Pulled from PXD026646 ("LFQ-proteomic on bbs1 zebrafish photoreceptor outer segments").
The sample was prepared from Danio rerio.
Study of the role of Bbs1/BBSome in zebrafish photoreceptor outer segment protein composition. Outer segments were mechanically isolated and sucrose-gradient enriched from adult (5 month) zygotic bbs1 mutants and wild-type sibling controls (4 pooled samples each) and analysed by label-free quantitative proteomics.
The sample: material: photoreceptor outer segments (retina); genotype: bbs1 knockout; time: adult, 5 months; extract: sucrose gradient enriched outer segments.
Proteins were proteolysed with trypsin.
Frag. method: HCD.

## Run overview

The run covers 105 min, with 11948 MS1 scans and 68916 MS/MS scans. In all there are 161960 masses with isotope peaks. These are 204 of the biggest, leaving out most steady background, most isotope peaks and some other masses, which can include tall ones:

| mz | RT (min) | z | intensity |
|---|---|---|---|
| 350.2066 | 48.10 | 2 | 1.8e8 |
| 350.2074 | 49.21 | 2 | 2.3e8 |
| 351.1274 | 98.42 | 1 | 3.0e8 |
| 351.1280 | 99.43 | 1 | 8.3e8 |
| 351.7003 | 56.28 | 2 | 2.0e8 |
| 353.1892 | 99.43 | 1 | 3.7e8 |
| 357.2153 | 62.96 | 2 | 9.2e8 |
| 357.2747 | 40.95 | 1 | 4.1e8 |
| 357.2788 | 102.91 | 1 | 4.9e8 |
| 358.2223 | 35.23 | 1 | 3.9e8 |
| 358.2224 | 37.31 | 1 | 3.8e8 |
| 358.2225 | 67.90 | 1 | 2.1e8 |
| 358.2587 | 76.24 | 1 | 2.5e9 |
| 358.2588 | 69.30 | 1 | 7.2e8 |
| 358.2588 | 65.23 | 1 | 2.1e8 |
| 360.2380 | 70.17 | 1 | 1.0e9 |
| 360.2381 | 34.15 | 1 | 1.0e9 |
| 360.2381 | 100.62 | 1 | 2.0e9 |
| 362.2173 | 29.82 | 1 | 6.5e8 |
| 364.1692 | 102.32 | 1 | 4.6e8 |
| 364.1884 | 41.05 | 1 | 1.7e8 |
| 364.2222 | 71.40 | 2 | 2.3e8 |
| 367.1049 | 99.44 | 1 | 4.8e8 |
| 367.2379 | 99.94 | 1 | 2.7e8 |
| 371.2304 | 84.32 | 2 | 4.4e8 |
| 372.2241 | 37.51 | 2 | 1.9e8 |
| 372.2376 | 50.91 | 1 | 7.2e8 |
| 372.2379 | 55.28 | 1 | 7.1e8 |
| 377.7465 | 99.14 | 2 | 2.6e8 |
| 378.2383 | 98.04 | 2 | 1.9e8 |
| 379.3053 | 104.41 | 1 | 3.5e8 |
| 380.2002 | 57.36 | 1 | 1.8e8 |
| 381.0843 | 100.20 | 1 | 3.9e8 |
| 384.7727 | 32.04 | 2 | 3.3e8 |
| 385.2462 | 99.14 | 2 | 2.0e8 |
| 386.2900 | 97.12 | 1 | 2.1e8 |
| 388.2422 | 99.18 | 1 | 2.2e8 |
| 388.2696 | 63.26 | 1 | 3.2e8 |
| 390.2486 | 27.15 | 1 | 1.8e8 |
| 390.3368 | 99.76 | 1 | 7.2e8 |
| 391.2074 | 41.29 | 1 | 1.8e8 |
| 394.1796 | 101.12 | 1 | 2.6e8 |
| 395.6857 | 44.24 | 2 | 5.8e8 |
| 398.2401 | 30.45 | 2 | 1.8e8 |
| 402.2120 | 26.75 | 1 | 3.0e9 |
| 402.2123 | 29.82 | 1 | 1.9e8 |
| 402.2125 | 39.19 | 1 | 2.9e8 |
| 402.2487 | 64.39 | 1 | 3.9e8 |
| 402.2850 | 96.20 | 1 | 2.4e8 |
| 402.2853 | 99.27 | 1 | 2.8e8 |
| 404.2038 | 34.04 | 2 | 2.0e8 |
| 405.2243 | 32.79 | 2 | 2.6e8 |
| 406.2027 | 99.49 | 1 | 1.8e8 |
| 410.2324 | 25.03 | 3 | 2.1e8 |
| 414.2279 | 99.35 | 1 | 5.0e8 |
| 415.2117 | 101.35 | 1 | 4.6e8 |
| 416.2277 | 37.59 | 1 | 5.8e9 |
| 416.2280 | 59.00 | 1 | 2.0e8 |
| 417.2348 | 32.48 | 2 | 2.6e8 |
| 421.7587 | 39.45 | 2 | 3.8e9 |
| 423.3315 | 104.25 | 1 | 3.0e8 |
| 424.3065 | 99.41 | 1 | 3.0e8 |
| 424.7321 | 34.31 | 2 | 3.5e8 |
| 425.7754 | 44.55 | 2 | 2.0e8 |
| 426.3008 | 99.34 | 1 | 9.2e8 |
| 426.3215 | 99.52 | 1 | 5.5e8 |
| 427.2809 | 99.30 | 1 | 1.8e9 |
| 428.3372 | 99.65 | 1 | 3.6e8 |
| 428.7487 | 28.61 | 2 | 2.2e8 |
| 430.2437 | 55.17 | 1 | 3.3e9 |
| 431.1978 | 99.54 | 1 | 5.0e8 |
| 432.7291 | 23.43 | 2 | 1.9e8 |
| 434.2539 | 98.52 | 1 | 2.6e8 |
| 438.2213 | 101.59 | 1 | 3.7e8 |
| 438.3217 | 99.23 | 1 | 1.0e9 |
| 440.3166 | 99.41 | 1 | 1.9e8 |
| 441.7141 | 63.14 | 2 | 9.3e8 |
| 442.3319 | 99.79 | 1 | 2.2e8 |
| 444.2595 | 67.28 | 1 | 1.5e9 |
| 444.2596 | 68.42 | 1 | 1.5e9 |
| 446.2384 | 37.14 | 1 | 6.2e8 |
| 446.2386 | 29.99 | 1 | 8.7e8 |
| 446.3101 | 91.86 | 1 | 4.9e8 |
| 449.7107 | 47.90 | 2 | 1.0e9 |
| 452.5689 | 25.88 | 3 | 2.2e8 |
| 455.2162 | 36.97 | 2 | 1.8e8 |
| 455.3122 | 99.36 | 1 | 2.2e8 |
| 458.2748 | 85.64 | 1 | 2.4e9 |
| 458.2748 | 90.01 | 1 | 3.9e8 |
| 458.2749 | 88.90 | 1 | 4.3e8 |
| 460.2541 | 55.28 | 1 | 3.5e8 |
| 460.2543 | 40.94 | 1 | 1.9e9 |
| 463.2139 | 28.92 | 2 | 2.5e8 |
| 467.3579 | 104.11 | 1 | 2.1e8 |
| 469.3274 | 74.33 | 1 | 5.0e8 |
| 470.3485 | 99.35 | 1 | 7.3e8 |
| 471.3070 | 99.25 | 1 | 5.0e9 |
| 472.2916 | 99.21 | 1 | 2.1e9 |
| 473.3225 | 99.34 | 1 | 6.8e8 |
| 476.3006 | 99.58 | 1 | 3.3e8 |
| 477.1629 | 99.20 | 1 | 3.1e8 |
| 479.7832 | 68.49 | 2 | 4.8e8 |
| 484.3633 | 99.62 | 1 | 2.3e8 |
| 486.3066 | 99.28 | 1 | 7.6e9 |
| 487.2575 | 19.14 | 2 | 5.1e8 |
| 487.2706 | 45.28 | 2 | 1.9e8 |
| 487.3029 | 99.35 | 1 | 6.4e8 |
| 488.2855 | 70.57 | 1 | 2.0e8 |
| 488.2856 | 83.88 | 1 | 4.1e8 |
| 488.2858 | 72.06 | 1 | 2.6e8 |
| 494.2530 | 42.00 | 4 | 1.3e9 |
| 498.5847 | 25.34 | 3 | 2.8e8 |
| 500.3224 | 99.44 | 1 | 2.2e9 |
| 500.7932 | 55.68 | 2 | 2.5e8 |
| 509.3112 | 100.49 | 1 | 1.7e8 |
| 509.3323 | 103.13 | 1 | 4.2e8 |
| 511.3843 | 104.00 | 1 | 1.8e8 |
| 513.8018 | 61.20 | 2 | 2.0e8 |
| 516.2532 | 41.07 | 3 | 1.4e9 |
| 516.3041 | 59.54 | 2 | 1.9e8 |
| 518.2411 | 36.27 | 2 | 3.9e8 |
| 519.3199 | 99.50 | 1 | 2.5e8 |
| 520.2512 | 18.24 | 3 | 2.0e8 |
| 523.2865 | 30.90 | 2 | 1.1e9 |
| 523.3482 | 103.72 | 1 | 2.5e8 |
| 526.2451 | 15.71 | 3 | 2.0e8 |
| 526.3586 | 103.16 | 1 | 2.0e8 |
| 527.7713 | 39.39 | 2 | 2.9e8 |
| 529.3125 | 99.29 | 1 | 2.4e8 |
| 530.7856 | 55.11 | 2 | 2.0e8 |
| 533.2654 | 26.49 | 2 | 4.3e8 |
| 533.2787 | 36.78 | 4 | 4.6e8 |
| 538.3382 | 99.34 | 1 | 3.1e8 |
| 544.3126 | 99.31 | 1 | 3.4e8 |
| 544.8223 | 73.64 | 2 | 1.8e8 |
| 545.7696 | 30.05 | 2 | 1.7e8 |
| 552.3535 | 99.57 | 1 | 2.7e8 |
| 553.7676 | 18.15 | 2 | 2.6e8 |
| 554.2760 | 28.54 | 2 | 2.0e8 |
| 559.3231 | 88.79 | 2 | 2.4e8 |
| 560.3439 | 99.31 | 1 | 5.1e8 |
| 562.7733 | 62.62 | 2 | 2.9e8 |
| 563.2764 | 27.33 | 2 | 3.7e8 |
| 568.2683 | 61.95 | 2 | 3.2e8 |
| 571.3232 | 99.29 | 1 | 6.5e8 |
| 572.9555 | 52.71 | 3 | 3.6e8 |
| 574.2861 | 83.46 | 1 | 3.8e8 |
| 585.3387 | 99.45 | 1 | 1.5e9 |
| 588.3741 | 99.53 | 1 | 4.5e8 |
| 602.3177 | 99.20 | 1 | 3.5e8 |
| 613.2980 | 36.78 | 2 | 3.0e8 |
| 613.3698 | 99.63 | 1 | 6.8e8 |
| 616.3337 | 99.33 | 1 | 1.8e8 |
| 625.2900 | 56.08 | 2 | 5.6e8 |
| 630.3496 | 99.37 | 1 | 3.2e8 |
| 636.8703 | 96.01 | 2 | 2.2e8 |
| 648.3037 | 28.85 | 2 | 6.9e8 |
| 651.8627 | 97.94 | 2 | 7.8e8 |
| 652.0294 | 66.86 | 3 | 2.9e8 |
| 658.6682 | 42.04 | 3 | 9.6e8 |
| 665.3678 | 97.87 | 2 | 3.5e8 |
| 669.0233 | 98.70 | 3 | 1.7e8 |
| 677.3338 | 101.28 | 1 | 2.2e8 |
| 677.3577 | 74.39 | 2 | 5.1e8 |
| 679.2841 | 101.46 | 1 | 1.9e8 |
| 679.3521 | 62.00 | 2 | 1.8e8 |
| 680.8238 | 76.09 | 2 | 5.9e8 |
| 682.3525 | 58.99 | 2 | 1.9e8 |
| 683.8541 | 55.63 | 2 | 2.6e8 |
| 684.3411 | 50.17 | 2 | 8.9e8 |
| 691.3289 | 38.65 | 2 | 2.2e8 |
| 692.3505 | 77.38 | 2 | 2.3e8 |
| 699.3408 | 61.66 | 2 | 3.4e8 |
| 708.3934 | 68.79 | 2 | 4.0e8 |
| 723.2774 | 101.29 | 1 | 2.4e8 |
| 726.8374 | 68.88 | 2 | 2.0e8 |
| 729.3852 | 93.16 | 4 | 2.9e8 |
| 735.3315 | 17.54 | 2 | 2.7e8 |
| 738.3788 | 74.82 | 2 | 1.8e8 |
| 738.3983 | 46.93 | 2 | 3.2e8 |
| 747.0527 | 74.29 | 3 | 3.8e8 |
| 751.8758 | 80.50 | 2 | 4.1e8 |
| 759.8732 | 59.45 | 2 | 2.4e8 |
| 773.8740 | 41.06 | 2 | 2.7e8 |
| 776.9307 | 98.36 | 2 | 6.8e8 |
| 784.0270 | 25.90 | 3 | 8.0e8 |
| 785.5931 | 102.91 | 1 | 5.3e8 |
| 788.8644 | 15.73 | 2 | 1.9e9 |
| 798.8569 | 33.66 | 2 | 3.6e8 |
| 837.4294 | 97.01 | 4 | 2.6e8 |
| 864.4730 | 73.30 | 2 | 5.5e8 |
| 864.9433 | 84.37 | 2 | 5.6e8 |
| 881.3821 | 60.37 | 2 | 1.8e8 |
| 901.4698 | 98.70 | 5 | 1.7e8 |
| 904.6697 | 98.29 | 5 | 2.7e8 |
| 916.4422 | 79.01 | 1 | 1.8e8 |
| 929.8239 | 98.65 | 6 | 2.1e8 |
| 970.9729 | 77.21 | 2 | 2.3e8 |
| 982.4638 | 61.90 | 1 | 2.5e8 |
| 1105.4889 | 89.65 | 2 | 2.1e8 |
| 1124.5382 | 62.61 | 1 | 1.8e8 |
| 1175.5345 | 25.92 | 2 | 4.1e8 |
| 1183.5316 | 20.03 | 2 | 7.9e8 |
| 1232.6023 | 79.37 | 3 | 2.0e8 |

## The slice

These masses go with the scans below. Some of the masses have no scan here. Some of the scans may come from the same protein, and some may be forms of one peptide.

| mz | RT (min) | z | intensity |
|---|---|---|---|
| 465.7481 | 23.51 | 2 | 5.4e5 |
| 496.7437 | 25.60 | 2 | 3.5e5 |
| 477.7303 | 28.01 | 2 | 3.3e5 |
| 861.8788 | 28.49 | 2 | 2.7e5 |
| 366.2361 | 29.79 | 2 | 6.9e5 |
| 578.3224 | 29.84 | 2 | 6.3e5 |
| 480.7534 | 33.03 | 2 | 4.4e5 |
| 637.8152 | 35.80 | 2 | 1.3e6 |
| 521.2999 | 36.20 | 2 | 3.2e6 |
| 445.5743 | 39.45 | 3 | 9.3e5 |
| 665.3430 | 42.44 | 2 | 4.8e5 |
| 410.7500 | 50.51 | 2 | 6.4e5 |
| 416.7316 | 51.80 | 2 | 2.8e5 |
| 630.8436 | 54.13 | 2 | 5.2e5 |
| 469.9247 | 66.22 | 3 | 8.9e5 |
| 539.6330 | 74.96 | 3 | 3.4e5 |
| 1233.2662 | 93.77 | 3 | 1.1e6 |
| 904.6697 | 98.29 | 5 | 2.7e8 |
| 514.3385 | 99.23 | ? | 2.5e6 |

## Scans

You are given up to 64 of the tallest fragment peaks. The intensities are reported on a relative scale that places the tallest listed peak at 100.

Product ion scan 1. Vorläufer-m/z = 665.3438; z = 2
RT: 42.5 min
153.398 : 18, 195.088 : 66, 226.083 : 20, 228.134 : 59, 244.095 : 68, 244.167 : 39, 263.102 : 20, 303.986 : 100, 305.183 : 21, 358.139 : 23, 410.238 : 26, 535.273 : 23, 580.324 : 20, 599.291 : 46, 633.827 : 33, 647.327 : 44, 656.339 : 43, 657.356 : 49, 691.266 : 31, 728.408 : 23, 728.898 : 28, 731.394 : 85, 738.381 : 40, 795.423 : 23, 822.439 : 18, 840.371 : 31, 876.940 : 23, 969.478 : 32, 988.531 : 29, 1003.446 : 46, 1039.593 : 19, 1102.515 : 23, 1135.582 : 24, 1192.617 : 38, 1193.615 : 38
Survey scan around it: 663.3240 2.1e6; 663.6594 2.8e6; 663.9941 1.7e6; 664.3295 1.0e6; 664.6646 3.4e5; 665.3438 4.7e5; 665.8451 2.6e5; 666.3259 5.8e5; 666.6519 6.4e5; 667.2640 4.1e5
Best match: HGFSGIPVTETGK
Est. probability: 0.99
Fragment annotation: y3 at 305.183, y5 at 535.273, y7 at 731.394, y10 at 988.531, y11 at 1135.582, y12 at 1192.617, b2 at 195.088, b6 at 599.291, b8 at 795.423, parent-H2O++ at 656.339, y12 isotope at 1193.615

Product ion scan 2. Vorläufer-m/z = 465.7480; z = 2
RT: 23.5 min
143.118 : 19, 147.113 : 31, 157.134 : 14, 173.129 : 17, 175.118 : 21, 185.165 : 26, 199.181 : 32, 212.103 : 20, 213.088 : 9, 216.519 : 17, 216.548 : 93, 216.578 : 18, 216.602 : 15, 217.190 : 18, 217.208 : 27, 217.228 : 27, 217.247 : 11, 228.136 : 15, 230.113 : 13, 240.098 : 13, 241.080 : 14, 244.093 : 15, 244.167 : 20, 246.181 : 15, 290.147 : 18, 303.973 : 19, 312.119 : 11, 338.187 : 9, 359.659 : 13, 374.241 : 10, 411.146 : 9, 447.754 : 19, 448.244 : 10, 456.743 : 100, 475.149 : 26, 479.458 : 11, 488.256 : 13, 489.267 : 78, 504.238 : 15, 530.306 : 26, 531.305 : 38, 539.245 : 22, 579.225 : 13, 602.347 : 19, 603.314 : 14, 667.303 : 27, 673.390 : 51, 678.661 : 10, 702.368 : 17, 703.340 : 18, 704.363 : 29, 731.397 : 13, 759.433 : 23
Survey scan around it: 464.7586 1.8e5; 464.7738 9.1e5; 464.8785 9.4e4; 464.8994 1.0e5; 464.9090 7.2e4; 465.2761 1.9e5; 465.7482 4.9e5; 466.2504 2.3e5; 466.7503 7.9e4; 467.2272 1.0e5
Best match: QEAIDQVK
Est. probability: 0.98
Fragment annotation: y1 at 147.113, y2 at 246.181, y3 at 374.241, y4 at 489.267, y5 at 602.347, y6 at 673.390, b2-H2O at 240.098, b2-NH3 at 241.080, b3-NH3 at 312.119, b5-H2O at 539.245, b6-H2O at 667.303, a2 at 230.113, parent-H2O++ at 456.743

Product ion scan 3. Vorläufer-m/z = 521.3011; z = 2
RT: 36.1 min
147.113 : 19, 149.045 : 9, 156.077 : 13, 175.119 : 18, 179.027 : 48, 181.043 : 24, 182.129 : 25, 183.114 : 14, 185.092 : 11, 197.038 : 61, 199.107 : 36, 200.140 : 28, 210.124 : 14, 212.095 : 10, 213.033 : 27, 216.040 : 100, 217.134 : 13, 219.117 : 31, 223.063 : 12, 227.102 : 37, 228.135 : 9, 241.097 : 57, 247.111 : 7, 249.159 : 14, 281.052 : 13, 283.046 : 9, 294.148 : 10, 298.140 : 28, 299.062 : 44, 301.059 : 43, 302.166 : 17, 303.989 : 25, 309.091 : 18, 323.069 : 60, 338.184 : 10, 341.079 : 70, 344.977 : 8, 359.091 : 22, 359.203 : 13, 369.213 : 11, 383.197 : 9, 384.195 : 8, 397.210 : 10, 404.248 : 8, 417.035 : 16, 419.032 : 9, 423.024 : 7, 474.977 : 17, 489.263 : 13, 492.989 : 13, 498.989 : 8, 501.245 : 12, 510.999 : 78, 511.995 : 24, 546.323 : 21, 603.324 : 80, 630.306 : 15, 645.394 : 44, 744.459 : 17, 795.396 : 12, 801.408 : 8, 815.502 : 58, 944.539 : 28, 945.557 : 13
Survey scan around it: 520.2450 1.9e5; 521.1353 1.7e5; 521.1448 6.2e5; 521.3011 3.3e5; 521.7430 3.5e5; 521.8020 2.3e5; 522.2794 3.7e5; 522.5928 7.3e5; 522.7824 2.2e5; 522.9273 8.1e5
Best match: PEAVVAASGIK
Est. probability: 0.99
Fragment annotation: y1 at 147.113, y4 at 404.248, y6 at 546.323, y7 at 645.394, y8 at 744.459, y9 at 815.502, y10 at 944.539, b2 at 227.102, b3 at 298.140, b4 at 397.210, a2 at 199.107, a4 at 369.213

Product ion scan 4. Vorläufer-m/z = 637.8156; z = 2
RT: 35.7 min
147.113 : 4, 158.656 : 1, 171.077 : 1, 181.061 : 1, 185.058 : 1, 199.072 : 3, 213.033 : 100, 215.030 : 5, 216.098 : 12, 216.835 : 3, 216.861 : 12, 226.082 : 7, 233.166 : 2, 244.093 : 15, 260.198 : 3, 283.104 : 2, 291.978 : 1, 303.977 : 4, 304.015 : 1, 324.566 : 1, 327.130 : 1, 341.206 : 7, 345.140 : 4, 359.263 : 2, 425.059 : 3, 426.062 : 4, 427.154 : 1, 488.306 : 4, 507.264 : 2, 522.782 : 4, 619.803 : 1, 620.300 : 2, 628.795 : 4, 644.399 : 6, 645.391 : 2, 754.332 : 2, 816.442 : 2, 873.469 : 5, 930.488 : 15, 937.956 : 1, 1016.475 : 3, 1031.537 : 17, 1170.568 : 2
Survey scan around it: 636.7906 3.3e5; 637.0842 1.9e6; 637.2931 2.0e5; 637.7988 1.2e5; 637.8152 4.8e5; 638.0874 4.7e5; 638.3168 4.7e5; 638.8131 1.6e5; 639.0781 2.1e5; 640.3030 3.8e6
Best match: NETGGGDGVEVLK
Est. probability: 0.99
Fragment annotation: y1 at 147.113, y2 at 260.198, y3 at 359.263, y4 at 488.306, y6 at 644.399, y8 at 816.442, y9 at 873.469, y10 at 930.488, y11 at 1031.537, b2 at 244.093, b3 at 345.140, y11-H2O++ at 507.264, b2-H2O at 226.082, b3-H2O at 327.130, a2 at 216.098

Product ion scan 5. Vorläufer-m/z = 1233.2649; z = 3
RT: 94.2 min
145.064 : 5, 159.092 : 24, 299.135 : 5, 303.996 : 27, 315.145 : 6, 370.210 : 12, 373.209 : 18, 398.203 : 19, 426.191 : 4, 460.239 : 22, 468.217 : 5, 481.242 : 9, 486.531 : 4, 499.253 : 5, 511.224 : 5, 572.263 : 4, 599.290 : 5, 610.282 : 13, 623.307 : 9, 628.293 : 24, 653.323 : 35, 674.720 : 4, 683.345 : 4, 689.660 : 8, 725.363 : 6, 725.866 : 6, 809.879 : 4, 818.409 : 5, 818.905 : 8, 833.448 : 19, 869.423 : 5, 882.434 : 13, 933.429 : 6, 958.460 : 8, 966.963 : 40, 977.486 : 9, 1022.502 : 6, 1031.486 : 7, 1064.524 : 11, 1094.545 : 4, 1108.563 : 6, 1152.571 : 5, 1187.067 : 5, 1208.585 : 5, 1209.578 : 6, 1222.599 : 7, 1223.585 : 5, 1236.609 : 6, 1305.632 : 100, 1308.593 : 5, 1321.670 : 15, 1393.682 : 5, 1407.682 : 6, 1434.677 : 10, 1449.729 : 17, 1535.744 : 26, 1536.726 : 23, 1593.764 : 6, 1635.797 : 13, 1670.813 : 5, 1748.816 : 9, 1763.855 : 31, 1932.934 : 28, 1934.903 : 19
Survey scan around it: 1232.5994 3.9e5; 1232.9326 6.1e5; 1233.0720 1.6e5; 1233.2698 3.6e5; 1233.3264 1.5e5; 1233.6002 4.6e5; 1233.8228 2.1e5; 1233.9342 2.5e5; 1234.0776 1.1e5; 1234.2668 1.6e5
Best match: no confident match

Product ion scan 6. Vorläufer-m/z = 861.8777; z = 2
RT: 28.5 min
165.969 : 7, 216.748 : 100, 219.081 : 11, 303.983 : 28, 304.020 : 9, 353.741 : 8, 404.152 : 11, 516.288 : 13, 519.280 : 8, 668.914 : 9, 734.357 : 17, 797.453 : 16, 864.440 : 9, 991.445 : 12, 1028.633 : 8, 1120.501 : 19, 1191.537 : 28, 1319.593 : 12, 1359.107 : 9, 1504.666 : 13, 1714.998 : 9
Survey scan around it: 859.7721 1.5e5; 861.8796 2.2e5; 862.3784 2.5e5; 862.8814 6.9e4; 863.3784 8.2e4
Best match: M(+15.99)AGGAQAEQEGGTGTWR
Est. probability: 0.90
Fragment annotation: y7 at 734.357, y9 at 991.445, y10 at 1120.501, y11 at 1191.537, y12 at 1319.593, y15 at 1504.666, b2 at 219.081, b5 at 404.152

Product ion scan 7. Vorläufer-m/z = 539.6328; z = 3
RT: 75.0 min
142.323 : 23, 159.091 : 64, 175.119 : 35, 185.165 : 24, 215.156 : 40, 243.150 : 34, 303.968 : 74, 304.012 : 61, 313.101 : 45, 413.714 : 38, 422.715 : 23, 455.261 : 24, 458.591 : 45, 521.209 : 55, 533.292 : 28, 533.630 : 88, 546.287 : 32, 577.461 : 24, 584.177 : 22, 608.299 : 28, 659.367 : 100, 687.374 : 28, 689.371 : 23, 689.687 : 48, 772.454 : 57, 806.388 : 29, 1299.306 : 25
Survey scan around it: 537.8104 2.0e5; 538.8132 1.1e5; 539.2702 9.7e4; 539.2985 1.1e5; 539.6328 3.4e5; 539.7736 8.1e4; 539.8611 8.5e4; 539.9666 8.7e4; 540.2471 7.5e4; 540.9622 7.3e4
Best match: ELHEVVHLLELER with an M+1 precursor
Est. probability: 0.99
Fragment annotation: y1 at 175.119, y4 at 546.287, y5 at 659.367, y6 at 772.454, y7++ at 455.261, y11++ at 687.374, b5 at 608.299, b7++ at 422.715, b6-H2O at 689.371, b7-H2O++ at 413.714, parent-H2O+++ at 533.292, parent-NH3+++ at 533.630

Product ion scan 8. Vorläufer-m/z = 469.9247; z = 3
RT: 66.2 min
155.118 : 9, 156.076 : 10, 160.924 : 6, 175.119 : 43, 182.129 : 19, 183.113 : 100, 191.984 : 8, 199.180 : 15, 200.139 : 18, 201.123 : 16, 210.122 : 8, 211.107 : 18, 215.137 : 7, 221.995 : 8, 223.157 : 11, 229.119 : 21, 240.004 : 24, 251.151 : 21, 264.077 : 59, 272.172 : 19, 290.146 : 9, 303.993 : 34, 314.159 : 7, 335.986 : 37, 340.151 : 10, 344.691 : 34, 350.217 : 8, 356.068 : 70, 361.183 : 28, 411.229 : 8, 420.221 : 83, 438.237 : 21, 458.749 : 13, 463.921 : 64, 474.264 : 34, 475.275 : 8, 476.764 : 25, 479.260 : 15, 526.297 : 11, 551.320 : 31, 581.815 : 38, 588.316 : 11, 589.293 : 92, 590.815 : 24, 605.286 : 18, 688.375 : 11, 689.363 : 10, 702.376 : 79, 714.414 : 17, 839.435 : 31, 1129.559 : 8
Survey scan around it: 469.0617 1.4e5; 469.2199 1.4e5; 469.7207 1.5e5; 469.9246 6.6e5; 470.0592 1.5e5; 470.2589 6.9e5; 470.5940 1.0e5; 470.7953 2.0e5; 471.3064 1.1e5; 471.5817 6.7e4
Best match: QVEVIHIDIADR
Est. probability: 0.99
Fragment annotation: y1 at 175.119, y2 at 290.146, y3 at 361.183, y4 at 474.264, y5 at 589.293, y6 at 702.376, y7 at 839.435, y7++ at 420.221, y8++ at 476.764, y9++ at 526.297, y10++ at 590.815, y10-H2O++ at 581.815, b2-H2O at 210.122, b2-NH3 at 211.107, b3-NH3 at 340.151, b4-H2O at 438.237, b5-H2O at 551.320, b6-H2O at 688.375, b6-NH3 at 689.363, b6-H2O++ at 344.691, b8-H2O++ at 458.749, a2 at 200.139, parent-H2O+++ at 463.921, int(VE-CO) at 201.123, int(IH-CO) at 223.157, int(VE) at 229.119, int(IH) at 251.151, int(VIH) at 350.217, int(EVIH) at 479.260

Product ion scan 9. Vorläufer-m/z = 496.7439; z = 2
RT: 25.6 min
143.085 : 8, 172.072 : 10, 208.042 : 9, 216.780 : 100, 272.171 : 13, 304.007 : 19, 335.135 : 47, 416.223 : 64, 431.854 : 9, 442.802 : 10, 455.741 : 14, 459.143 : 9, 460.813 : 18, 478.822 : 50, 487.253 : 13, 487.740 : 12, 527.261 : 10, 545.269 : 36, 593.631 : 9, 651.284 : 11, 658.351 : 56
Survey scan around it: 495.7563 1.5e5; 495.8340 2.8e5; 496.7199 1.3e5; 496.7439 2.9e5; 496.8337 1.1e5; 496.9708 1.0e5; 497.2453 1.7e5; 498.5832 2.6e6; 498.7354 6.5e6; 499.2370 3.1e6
Best match: NGYIEPGSR
Est. probability: 0.99
Fragment annotation: y4 at 416.223, y5 at 545.269, y6 at 658.351, b2 at 172.072, b3 at 335.135, y5-H2O at 527.261, parent-H2O++ at 487.740

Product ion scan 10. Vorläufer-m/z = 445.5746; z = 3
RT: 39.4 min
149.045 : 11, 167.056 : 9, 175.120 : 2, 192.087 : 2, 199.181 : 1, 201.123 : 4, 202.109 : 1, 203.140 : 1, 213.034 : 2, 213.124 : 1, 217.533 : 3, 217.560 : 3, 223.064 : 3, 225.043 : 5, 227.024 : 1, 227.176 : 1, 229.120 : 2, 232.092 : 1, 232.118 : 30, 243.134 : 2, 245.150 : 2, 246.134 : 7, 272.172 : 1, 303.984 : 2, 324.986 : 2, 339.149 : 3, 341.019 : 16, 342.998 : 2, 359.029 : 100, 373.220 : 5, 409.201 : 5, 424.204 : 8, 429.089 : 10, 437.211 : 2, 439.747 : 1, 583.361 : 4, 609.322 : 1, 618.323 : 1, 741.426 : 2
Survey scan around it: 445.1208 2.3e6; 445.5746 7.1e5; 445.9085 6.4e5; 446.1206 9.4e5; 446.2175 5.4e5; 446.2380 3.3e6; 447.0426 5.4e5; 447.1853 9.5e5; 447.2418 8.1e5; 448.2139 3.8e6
Best match: VELDHGTPLPTR
Est. probability: 0.90
Fragment annotation: y1 at 175.120, y3 at 373.220, y5 at 583.361, y7 at 741.426, y8++ at 439.747, y11++ at 618.323, b2 at 229.120, y11-H2O++ at 609.322, a2 at 201.123

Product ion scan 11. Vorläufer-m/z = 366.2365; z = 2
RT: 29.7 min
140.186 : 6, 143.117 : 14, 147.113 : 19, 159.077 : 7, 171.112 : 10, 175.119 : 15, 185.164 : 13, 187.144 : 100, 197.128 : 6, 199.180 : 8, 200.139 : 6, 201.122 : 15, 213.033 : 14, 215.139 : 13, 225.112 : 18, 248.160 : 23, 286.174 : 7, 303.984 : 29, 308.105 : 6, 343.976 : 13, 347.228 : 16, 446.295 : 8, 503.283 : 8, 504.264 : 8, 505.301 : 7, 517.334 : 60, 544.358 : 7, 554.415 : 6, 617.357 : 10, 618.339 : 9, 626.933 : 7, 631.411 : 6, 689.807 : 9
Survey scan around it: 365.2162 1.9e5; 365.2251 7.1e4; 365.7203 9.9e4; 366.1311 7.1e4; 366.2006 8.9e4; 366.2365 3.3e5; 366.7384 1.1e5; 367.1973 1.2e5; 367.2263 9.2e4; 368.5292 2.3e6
Best match: TLAVVTK
Est. probability: 0.98
Fragment annotation: y1 at 147.113, y2 at 248.160, y3 at 347.228, y4 at 446.295, y5 at 517.334, b2 at 215.139, b3 at 286.174, b2-H2O at 197.128, a2 at 187.144, int(AV-CO) at 143.117, int(AV) at 171.112, int(VT) at 201.122

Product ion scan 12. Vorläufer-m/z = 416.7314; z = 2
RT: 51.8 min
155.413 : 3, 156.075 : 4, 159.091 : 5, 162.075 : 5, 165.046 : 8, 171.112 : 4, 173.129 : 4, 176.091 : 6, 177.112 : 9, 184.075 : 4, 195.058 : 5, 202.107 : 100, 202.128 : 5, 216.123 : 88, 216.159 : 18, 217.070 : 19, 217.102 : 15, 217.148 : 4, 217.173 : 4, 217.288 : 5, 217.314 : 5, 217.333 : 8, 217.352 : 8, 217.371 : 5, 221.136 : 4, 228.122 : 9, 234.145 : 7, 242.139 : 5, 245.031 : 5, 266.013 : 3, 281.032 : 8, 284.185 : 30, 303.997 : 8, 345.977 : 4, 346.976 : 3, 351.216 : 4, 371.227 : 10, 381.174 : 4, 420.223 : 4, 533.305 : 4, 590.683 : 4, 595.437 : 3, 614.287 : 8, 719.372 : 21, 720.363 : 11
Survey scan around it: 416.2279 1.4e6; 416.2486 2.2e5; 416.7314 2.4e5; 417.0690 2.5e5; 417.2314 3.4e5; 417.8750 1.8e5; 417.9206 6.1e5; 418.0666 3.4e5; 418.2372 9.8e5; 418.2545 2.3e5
Best match: LGELWSK
Est. probability: 0.90
Fragment annotation: y2 at 234.145, y3 at 420.223, y4 at 533.305, y6 at 719.372, b2 at 171.112, imm. W at 159.091

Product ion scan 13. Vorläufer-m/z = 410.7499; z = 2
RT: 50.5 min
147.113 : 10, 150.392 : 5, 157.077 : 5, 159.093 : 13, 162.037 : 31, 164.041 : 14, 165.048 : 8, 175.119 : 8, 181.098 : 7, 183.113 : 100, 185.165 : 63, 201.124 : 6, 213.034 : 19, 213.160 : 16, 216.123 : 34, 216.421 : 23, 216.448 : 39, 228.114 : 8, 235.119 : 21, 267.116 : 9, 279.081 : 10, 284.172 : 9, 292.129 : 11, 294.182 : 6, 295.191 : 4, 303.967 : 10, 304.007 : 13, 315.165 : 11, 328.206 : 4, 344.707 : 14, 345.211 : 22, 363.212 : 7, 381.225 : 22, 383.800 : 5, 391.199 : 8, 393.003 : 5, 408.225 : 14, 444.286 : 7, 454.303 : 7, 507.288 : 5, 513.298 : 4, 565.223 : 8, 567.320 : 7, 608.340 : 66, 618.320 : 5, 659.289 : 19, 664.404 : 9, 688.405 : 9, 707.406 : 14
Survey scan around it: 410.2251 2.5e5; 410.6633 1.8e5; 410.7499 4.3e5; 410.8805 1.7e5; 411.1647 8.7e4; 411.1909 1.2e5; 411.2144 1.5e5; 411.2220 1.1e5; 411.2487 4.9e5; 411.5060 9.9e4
Best match: LVTVNFK
Est. probability: 0.99
Fragment annotation: y1 at 147.113, y2 at 294.182, y3 at 408.225, y4 at 507.288, y5 at 608.340, y6 at 707.406, b2 at 213.160, y3-NH3 at 391.199, a2 at 185.165, int(TVN) at 315.165

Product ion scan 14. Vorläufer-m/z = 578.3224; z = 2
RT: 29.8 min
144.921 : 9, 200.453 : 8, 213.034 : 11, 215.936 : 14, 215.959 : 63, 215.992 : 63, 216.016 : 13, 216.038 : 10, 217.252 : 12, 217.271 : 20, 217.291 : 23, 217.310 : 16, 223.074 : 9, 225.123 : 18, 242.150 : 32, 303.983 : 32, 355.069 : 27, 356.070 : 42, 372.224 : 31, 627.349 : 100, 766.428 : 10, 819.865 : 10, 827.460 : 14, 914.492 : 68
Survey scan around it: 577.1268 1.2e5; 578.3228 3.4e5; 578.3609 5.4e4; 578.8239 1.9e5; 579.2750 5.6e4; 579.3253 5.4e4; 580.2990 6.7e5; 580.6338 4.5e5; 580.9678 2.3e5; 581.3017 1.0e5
Best match: LQSSIPASPQK
Est. probability: 0.90
Fragment annotation: y3 at 372.224, y6 at 627.349, y8 at 827.460, y9 at 914.492, b2 at 242.150, b2-NH3 at 225.123

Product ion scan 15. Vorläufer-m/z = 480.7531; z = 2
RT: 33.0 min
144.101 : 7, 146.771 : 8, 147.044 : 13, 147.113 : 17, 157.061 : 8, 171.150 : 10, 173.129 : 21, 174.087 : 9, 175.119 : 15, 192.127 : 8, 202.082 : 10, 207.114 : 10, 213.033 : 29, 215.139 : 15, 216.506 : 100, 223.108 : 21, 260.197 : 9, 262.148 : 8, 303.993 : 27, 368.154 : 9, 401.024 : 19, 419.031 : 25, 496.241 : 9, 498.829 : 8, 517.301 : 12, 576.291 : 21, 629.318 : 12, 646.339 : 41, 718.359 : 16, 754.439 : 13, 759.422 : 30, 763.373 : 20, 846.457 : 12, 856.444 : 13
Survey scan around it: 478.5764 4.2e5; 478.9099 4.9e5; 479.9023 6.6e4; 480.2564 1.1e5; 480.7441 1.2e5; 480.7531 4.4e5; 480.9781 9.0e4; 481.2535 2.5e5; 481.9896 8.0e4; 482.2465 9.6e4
Best match: NSLEEQLK
Est. probability: 0.99
Fragment annotation: y1 at 147.113, y2 at 260.197, y4 at 517.301, y5 at 646.339, y6 at 759.422, y7 at 846.457, b2 at 202.082, y5-NH3 at 629.318, a2 at 174.087

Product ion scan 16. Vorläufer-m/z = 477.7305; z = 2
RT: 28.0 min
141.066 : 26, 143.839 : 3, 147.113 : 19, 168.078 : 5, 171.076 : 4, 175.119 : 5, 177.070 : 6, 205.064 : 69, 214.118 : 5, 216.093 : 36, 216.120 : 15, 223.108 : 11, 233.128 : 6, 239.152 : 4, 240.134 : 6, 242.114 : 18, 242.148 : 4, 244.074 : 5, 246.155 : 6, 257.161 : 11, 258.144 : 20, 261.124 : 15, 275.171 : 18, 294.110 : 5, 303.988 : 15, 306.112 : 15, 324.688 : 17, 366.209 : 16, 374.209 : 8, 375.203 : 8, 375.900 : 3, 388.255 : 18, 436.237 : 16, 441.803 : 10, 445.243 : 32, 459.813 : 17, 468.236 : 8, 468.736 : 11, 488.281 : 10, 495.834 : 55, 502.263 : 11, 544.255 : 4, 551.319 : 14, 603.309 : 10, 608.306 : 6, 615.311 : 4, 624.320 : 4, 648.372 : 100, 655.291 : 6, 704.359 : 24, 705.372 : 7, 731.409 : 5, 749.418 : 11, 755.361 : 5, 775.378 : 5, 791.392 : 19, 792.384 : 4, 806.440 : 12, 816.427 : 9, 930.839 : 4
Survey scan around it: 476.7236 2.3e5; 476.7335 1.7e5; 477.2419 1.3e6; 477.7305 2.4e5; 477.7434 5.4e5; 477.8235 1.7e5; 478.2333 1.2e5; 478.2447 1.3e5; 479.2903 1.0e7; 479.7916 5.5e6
Best match: YSTDLEAR
Est. probability: 0.90
Fragment annotation: y1 at 175.119, y2 at 246.155, y3 at 375.203, y4 at 488.281, y5 at 603.309, y6 at 704.359, y7 at 791.392, a2 at 223.108

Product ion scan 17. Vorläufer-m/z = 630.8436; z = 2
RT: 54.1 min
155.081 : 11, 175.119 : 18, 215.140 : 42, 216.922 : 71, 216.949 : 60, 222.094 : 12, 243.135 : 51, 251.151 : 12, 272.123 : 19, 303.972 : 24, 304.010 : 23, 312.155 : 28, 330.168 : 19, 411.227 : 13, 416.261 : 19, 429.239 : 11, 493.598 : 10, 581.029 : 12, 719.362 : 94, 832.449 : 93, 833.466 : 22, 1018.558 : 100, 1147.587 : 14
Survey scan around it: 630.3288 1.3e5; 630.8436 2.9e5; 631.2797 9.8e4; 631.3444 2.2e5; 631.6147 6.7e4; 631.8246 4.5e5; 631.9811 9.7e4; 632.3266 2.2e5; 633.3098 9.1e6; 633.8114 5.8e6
Best match: IESVLSSEQLR
Est. probability: 0.99
Fragment annotation: y1 at 175.119, y3 at 416.261, y6 at 719.362, y7 at 832.449, y9 at 1018.558, y10 at 1147.587, b2 at 243.135, b3 at 330.168, b4 at 429.239, b3-H2O at 312.155, b4-H2O at 411.227, a2 at 215.140

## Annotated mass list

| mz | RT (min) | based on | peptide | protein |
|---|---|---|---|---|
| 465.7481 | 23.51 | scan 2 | QEAIDQVK | rabep1 |
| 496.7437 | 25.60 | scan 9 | NGYIEPGSR | impdh1a |
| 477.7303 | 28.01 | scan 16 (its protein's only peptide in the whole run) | YSTDLEAR | pag1 (rests on one peptide) |
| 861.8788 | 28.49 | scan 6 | M(+15.99)AGGAQAEQEGGTGTWR | dnm1l |
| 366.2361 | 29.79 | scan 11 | TLAVVTK | dnm1l |
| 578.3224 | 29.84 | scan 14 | LQSSIPASPQK | dnm1l |
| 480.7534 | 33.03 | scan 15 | NSLEEQLK | rabep1 |
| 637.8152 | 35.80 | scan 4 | NETGGGDGVEVLK | pitpnaa |
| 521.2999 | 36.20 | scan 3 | PEAVVAASGIK | cct4 |
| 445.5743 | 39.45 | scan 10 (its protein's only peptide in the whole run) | VELDHGTPLPTR | nlgn2b (rests on one peptide) |
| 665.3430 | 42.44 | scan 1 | HGFSGIPVTETGK | impdh1a |
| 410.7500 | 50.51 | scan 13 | LVTVNFK | pitpnaa |
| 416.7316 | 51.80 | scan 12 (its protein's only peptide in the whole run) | LGELWSK | hmgb2b (rests on one peptide) |
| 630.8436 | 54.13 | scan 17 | IESVLSSEQLR | rabep1 |
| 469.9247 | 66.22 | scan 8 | QVEVIHIDIADR | pitpnaa |
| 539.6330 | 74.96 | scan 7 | ELHEVVHLLELER with an M+1 precursor | rabep1 |
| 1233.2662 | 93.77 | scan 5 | unknown | - |
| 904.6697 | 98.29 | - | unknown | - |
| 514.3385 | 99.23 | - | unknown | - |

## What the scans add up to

- Scans 1 and 9: 2 peptides of Inosine-5'-monophosphate dehydrogenase 1a (impdh1a, Q6GMG5). These scans cover residues 137-149 and 517-525 of its 544 residues.
- Scans 2, 7, 15 and 17: 4 peptides of Rab GTPase-binding effector protein 1 isoform 1 (rabep1, A0AB13A9T3). These scans cover residues 98-105, 256-268, 299-309 and 769-776 of its 854 residues.
- Scans 4, 8 and 13: 3 peptides of Phosphatidylinositol transfer protein alpha isoform (pitpnaa, Q803U3). These scans cover residues 31-43, 135-146 and 195-201 of its 271 residues.
- Scans 6, 11 and 14: 3 peptides of Dynamin-1-like protein (dnm1l, Q7SXN5). These scans cover residues 209-215, 531-547 and 564-574 of its 691 residues.